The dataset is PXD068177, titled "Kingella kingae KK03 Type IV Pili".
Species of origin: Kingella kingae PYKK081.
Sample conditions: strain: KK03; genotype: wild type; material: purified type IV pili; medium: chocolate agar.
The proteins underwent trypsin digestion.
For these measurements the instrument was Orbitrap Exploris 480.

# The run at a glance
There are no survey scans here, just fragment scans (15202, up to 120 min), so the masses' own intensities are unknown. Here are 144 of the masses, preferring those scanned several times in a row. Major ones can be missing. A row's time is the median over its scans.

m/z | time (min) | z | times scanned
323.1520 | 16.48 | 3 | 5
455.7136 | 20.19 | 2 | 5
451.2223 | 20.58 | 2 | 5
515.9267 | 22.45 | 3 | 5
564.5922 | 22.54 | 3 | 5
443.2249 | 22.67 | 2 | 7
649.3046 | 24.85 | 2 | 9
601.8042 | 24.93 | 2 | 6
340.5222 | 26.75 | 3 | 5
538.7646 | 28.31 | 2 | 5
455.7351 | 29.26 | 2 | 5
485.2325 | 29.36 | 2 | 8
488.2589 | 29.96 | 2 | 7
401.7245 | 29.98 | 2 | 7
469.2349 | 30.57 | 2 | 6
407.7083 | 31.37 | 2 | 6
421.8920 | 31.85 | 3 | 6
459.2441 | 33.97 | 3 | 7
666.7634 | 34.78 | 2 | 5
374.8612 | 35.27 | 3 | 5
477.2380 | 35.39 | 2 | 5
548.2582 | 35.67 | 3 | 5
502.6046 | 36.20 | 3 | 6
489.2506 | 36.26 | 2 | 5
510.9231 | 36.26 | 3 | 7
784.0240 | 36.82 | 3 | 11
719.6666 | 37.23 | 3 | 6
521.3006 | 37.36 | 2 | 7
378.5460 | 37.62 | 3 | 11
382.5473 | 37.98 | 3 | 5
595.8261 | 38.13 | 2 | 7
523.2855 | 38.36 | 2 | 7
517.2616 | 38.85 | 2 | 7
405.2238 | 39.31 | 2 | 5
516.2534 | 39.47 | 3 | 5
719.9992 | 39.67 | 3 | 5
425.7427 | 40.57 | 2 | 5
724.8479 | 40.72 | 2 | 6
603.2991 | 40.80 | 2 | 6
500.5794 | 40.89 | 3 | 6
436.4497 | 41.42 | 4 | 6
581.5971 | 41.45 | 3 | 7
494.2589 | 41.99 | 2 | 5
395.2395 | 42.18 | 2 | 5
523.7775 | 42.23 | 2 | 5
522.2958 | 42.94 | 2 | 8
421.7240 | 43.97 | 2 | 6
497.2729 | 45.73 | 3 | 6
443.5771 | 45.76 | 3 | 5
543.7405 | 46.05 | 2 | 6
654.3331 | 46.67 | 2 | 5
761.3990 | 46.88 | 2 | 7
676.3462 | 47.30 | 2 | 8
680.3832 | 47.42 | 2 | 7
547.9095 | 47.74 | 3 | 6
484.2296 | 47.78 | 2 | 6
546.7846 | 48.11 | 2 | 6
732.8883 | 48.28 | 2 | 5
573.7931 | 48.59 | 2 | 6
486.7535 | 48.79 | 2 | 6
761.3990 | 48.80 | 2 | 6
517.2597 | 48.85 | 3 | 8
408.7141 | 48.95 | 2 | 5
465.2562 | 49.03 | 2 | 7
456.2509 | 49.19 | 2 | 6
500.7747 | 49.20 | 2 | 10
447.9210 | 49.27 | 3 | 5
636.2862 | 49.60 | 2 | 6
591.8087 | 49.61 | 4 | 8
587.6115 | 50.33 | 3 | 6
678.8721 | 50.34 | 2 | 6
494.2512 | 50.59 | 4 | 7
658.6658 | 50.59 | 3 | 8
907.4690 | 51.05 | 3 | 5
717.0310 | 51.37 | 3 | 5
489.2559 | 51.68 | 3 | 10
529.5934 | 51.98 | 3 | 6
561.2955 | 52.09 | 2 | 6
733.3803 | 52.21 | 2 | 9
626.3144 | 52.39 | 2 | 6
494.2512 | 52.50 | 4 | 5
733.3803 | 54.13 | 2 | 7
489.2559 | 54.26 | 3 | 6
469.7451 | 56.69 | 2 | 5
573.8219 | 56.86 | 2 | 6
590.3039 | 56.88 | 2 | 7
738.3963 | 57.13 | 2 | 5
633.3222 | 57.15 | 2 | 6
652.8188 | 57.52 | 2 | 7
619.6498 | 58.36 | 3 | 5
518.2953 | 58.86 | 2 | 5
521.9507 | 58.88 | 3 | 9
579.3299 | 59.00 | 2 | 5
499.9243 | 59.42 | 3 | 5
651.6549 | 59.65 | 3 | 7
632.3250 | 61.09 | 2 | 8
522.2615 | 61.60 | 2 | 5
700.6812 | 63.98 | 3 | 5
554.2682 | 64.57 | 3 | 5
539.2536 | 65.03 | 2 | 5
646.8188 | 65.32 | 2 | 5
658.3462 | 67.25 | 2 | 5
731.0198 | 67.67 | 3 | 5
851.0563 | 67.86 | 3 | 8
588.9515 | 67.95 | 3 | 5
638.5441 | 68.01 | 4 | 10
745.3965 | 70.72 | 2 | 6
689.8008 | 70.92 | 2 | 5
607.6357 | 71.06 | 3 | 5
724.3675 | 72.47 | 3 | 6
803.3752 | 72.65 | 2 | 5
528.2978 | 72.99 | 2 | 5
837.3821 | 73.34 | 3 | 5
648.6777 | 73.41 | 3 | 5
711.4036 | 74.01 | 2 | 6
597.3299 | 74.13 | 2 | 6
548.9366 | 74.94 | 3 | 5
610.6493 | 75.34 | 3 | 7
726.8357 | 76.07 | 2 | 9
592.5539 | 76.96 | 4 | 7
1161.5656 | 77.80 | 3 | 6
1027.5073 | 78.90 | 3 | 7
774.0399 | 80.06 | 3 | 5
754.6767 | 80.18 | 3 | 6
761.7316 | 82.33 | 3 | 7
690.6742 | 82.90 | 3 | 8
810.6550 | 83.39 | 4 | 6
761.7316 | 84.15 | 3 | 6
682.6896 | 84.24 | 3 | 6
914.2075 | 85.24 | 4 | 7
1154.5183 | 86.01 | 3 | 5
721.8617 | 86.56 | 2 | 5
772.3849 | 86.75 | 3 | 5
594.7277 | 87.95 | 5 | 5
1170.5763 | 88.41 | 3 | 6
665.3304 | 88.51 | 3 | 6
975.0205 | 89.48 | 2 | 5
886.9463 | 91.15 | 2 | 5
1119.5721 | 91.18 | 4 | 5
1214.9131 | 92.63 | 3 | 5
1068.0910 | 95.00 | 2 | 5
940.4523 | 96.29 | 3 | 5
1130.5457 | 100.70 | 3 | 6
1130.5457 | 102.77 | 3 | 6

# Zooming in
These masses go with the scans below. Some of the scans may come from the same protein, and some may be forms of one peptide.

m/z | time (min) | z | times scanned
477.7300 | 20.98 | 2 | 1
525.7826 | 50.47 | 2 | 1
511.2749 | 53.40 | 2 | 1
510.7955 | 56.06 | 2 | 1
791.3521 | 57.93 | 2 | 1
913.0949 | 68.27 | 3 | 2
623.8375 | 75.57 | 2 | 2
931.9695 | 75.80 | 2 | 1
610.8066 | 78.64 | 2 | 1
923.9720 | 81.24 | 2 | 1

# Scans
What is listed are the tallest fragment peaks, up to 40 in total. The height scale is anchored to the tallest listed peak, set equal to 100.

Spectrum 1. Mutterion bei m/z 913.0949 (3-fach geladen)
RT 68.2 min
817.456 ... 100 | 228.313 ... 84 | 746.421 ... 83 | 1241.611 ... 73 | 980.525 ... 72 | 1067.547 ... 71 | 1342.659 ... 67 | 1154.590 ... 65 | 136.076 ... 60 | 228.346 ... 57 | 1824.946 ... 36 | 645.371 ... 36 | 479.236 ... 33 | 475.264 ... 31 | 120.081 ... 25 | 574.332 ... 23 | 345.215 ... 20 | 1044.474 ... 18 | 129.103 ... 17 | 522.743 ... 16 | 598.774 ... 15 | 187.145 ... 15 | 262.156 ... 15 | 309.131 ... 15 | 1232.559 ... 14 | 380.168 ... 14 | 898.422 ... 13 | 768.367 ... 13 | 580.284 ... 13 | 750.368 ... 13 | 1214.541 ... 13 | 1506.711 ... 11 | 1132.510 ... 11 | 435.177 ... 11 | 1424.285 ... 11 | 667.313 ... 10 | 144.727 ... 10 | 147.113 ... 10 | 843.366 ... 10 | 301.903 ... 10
Leading candidate: GNHAVTSTFESTYTSSSYATAVNVSR [high]
Assigned peaks:
y2: 262.156
y4: 475.264
y5: 574.332
y6: 645.371
y7: 746.421
y8: 817.456
y9: 980.525
y10: 1067.547
y11: 1154.590
y12: 1241.611
y13: 1342.659
b3: 309.131
b4: 380.168
b5: 479.236
b6: 580.284
b7: 667.313
b8: 768.367
b10: 1044.474
b10^2: 522.743
b12: 1232.559
b9-NH3: 898.422
b12-H2O: 1214.541
immonium F: 120.081
immonium Y: 136.076

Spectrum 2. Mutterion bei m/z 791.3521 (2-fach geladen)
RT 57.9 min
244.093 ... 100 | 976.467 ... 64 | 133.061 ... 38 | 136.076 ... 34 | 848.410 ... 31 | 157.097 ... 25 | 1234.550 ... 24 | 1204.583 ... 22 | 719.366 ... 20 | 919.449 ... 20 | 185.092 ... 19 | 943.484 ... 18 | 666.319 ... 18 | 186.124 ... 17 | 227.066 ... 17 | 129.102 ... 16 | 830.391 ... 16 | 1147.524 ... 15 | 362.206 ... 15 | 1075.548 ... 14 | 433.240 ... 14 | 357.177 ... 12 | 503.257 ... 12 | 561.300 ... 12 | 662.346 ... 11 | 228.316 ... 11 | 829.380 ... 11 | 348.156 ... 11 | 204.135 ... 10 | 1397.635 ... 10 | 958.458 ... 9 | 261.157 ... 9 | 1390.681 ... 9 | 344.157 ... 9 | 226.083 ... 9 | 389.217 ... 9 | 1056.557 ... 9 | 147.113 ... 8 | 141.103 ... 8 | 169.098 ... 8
Leading candidate: SPYSGNFYYNGAGGK [high]
Assigned peaks:
y1: 147.113
y2: 204.135
y3: 261.157
y5: 389.217
y6: 503.257
y7: 666.319
y8: 829.380
y9: 976.467
y11: 1147.524
y12: 1234.550
y13: 1397.635
b2: 185.092
b3: 348.156
y1-H2O: 129.102
y2-H2O: 186.124
a2: 157.097
immonium Y: 136.076

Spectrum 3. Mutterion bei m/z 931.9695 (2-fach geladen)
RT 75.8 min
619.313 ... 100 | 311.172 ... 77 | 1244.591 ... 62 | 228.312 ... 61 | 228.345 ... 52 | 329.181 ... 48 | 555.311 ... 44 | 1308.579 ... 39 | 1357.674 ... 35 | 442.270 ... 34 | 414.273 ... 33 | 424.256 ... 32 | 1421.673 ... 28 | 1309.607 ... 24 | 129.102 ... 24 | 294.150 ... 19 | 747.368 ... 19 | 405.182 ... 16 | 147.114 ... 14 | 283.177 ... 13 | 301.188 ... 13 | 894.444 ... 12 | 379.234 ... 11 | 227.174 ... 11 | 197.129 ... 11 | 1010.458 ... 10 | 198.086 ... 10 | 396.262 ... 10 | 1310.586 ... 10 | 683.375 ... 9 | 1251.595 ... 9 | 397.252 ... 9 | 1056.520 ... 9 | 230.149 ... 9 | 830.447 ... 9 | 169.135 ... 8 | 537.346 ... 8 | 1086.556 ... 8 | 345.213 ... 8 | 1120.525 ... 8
Leading candidate: LGGTIIGNQDFGAPVEM[Oxidation]K [fairly high]
Assigned peaks:
y1: 147.114
y2: 294.150
y5: 619.313
y7: 747.368
y8: 894.444
y12: 1308.579
y13: 1421.673
b4: 329.181
b5: 442.270
y1-H2O: 129.102
y2-CH4SO: 230.149
y3-H2O: 405.182
y5-CH4SO: 555.311
y7-CH4SO: 683.375
y8-CH4SO: 830.447
y12-CH4SO: 1244.591
y13-CH4SO: 1357.674
b4-H2O: 311.172
b5-H2O: 424.256
b6-H2O: 537.346
a4: 301.188
a5: 414.273
PV-CO internal: 169.135
PV internal: 197.129
II internal: 227.174

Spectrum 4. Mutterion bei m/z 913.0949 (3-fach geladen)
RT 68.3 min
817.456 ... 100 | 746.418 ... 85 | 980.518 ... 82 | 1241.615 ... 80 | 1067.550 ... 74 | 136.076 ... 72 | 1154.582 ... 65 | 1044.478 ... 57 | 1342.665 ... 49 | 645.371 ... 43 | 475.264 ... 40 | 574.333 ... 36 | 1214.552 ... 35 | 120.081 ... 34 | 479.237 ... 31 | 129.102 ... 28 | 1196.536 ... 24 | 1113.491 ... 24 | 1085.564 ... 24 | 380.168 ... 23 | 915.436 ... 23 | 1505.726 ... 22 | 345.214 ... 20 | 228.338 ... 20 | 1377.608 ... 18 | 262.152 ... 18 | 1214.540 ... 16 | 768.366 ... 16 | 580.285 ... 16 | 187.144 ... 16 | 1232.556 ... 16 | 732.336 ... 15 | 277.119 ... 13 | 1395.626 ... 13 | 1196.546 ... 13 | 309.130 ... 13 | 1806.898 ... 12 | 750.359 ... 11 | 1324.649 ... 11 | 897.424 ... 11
The same precursor as scan 1 and at about the same time. Shared peaks include scan 1's y6, y7, y8, y9, y10, y11, y12 and y13.
Leading candidate: GNHAVTSTFESTYTSSSYATAVNVSR [high]
Assigned peaks:
y2: 262.152
y4: 475.264
y5: 574.333
y6: 645.371
y7: 746.418
y8: 817.456
y9: 980.518
y10: 1067.550
y11: 1154.582
y12: 1241.615
y13: 1342.665
y14: 1505.726
b3: 309.130
b4: 380.168
b5: 479.237
b6: 580.285
b8: 768.366
b9: 915.436
b10: 1044.478
b12: 1232.556
b13: 1395.626
y13-H2O: 1324.649
b8-H2O: 750.359
b9-H2O: 897.424
b11-H2O: 1113.491
b12-H2O: 1214.540
b13-H2O: 1377.608
FE internal: 277.119
immonium F: 120.081
immonium Y: 136.076

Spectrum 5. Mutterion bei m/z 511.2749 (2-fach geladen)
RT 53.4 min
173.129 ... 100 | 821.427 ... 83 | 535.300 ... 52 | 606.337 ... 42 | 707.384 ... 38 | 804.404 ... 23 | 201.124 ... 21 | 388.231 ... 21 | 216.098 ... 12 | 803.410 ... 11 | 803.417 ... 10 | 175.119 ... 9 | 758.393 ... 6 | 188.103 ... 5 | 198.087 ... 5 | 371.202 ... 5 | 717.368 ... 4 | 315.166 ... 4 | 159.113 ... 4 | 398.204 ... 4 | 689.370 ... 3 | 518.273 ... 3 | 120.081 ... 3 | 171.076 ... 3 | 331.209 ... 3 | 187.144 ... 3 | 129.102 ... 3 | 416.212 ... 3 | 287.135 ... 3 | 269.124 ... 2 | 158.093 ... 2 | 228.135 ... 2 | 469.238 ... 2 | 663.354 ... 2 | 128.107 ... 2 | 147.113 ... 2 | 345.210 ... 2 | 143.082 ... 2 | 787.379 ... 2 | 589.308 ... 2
Leading candidate: SLNTAFGGVR [high]
Assigned peaks:
y1: 175.119
y3: 331.209
y4: 388.231
y5: 535.300
y6: 606.337
y7: 707.384
y8: 821.427
b2: 201.124
b3: 315.166
b4: 416.212
y1-NH3: 158.093
y4-NH3: 371.202
y5-NH3: 518.273
y6-NH3: 589.308
y7-H2O: 689.370
y8-H2O: 803.417
y8-NH3: 804.404
b4-H2O: 398.204
b5-H2O: 469.238
a2: 173.129
NT-CO internal: 188.103
NT-H2O internal: 198.087
NT internal: 216.098
LN internal: 228.135
NTA-H2O internal: 269.124
NTA internal: 287.135
immonium F: 120.081

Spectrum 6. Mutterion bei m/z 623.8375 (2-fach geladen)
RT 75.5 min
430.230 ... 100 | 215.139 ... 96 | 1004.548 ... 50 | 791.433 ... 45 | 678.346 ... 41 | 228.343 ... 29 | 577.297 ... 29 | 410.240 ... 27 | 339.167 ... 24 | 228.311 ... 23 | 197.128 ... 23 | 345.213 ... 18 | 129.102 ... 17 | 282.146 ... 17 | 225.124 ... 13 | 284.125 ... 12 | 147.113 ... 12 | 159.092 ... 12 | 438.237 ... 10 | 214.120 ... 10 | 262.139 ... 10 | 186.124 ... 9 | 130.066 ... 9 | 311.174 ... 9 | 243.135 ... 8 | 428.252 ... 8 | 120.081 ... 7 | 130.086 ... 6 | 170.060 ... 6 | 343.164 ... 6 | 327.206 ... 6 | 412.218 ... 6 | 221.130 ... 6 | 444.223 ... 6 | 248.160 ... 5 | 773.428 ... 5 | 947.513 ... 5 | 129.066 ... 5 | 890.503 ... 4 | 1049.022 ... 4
Leading candidate: EIGGVITFPADK [high]
Assigned peaks:
y1: 147.113
y2: 262.139
y4: 430.230
y5: 577.297
y6: 678.346
y7: 791.433
y8: 890.503
y9: 947.513
y10: 1004.548
b2: 243.135
y1-H2O: 129.102
y1-NH3: 130.086
y4-H2O: 412.218
y7-H2O: 773.428
b2-H2O: 225.124
b3-H2O: 282.146
b4-H2O: 339.167
b5-H2O: 438.237
a2: 215.139
GGV internal: 214.120
PAD internal: 284.125
IGGV internal: 327.206
immonium F: 120.081

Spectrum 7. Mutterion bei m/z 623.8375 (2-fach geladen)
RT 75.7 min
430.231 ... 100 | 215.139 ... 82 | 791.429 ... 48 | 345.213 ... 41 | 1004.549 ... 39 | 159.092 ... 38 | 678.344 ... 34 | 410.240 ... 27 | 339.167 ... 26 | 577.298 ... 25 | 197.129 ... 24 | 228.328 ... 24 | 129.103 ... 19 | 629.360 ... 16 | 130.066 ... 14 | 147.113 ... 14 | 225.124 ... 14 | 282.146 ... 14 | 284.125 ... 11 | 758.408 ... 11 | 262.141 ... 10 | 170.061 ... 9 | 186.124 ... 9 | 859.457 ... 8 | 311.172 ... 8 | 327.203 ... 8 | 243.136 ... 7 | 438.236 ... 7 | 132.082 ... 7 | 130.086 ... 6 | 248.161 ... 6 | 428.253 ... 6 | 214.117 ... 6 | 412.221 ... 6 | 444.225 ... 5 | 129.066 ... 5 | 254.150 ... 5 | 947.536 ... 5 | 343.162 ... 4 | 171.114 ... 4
The same precursor as scan 6 and at about the same time. Recurring here: scan 6's b2, y1, y2, y4, y5, y6, y7 and y10.
Leading candidate: EIGGVITFPADK [high]
Assigned peaks:
y1: 147.113
y2: 262.141
y4: 430.231
y5: 577.298
y6: 678.344
y7: 791.429
y9: 947.536
y10: 1004.549
b2: 243.136
y1-H2O: 129.103
y1-NH3: 130.086
y4-H2O: 412.221
b2-H2O: 225.124
b3-H2O: 282.146
b4-H2O: 339.167
b5-H2O: 438.236
a2: 215.139
IG internal: 171.114
GGV internal: 214.117
PAD internal: 284.125
IGGV internal: 327.203

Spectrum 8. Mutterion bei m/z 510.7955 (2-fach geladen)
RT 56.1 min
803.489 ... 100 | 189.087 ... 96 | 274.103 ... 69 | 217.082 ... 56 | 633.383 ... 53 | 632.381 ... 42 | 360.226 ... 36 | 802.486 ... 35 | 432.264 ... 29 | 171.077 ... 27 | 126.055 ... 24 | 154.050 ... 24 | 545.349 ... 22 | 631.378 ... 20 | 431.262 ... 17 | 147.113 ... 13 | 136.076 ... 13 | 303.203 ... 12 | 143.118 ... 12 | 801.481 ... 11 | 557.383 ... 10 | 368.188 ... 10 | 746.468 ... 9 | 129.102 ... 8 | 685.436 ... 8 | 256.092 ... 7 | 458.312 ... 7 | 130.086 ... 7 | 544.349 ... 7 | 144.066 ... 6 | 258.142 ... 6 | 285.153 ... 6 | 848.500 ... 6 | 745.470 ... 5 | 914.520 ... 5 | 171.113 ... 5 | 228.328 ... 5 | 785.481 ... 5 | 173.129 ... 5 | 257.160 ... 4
Leading candidate: ATYQVVALR [medium]
Assigned peaks:
y4: 458.312
y5: 557.383
y6: 685.436
y7: 848.500
immonium Y: 136.076

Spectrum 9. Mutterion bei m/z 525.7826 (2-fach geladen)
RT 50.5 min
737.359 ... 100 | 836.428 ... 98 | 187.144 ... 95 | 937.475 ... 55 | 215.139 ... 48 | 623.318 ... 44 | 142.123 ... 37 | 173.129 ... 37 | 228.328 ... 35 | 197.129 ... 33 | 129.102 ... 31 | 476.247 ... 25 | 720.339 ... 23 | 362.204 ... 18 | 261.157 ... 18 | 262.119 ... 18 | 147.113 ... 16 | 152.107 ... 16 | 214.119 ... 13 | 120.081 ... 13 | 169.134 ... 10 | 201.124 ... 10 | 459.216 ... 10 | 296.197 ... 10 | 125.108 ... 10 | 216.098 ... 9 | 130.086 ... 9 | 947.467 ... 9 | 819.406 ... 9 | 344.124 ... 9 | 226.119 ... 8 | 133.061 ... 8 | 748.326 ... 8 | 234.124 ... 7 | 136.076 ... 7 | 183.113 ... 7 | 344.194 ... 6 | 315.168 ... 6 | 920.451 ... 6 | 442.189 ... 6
Leading candidate: LTVNFNTNK [high]
Assigned peaks:
y1: 147.113
y2: 261.157
y3: 362.204
y4: 476.247
y5: 623.318
y6: 737.359
y7: 836.428
y8: 937.475
b2: 215.139
y1-H2O: 129.102
y1-NH3: 130.086
y3-H2O: 344.194
y4-NH3: 459.216
y6-NH3: 720.339
y7-NH3: 819.406
y8-NH3: 920.451
b2-H2O: 197.129
b3-H2O: 296.197
a2: 187.144
TV-CO internal: 173.129
TV-H2O internal: 183.113
TV internal: 201.124
VN internal: 214.119
NT internal: 216.098
NF-CO internal: 234.124
NF internal: 262.119
TVN internal: 315.168
immonium F: 120.081

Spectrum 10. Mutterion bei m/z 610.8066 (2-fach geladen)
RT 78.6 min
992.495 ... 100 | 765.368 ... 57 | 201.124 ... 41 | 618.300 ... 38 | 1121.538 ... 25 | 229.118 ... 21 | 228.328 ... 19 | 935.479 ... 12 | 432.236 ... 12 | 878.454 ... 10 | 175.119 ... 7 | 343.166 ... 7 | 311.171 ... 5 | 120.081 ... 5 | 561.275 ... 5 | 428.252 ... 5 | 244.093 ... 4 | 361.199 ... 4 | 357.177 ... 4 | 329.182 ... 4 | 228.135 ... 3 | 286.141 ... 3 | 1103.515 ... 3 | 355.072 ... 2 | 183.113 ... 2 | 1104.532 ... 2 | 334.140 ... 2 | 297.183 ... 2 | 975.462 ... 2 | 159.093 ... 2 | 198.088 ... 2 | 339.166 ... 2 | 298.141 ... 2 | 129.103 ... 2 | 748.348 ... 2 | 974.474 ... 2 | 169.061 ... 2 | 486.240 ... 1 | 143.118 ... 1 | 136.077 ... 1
Leading candidate: VEGGLFGEAWR [high]
Assigned peaks:
y1: 175.119
y2: 361.199
y3: 432.236
y4: 561.275
y5: 618.300
y6: 765.368
y7: 878.454
y8: 935.479
y9: 992.495
y10: 1121.538
b2: 229.118
b3: 286.141
b4: 343.166
y6-NH3: 748.348
y9-NH3: 975.462
a2: 201.124
GGL internal: 228.135
EGG internal: 244.093
FGE internal: 334.140
EGGL internal: 357.177
immonium F: 120.081
immonium W: 159.093

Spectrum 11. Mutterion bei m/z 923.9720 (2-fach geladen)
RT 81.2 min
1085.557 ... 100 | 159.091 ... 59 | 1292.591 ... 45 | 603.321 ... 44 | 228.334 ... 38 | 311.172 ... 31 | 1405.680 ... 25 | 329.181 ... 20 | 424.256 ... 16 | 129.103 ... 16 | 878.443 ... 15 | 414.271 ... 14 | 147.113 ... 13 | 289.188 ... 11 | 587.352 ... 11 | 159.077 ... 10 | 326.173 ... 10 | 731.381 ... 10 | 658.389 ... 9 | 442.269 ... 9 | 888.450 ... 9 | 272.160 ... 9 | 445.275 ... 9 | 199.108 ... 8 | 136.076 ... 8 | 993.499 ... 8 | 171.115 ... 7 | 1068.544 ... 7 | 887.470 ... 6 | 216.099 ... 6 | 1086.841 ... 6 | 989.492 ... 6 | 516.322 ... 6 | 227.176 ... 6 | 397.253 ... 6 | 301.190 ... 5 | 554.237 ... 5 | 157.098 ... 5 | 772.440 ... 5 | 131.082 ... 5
Against scan 3, the neutral mass is about 16.00 Da lighter. Recurring here: that scan's b4, b5 and y1. Moved by the same mass: scan 3's y5 to 603.321, y7 to 731.381, y8 to 878.443, y12 to 1292.591, y13 to 1405.680.
Leading candidate: LGGTIIGNQDFGAPVEMK [fairly high]
Assigned peaks:
y1: 147.113
y5: 603.321
y7: 731.381
y8: 878.443
y12: 1292.591
y13: 1405.680
b2: 171.115
b4: 329.181
b5: 442.269
y1-H2O: 129.103
b4-H2O: 311.172
b5-H2O: 424.256
a4: 301.190
a5: 414.271
GGT internal: 216.099
GTI internal: 272.160
PVE internal: 326.173

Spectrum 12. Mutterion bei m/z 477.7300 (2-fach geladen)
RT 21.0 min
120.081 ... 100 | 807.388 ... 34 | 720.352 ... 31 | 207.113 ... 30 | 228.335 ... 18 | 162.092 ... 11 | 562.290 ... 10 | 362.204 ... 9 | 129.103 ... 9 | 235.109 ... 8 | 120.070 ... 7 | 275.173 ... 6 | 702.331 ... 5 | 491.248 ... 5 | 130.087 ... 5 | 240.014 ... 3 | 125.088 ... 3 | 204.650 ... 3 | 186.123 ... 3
Leading candidate: FSGTAESAGK [high]
Assigned peaks:
y3: 275.173
y4: 362.204
y5: 491.248
y6: 562.290
y8: 720.352
y9: 807.388
b2: 235.109
y1-H2O: 129.103
y1-NH3: 130.087
y2-H2O: 186.123
a2: 207.113
immonium F: 120.081

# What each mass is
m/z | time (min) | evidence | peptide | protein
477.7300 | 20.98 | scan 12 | FSGTAESAGK | Hemoglobin-haptoglobin-utilization protein (A0AAX2J343) (or a close relative)
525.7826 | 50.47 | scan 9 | LTVNFNTNK | Hemoglobin-haptoglobin-utilization protein (A0AAX2J343) (or a close relative)
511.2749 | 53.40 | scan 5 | SLNTAFGGVR | Hemoglobin-haptoglobin-utilization protein (A0AAX2J343) (or a close relative)
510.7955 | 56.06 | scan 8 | ATYQVVALR (uncertain) | Hemoglobin-haptoglobin-utilization protein (A0AAX2J343) (or a close relative), if the peptide is right
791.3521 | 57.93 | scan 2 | SPYSGNFYYNGAGGK | Hemoglobin-haptoglobin-utilization protein (A0AAX2J343) (or a close relative)
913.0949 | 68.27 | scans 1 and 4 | GNHAVTSTFESTYTSSSYATAVNVSR | Hemoglobin-haptoglobin-utilization protein (A0AAX2J343) (or a close relative)
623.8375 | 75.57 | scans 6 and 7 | EIGGVITFPADK | Hemoglobin-haptoglobin-utilization protein (A0AAX2J343) (or a close relative)
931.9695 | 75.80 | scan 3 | LGGTIIGNQDFGAPVEM[Oxidation]K | Hemoglobin-haptoglobin-utilization protein (A0AAX2J343) (or a close relative)
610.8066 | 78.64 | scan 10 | VEGGLFGEAWR | Hemoglobin-haptoglobin-utilization protein (A0AAX2J343) (or a close relative)
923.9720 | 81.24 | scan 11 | LGGTIIGNQDFGAPVEMK | Hemoglobin-haptoglobin-utilization protein (A0AAX2J343) (or a close relative)

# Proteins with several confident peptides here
- Scans 1, 2, 3, 4, 5, 6, 7, 9, 10, 11 and 12: 8 peptides of Hemoglobin-haptoglobin-utilization protein (NCTC10529_01094, A0AAX2J343). These scans cover residues 204-256, 265-274 and 278-325 of its 342 residues. Scan 8 may belong here too.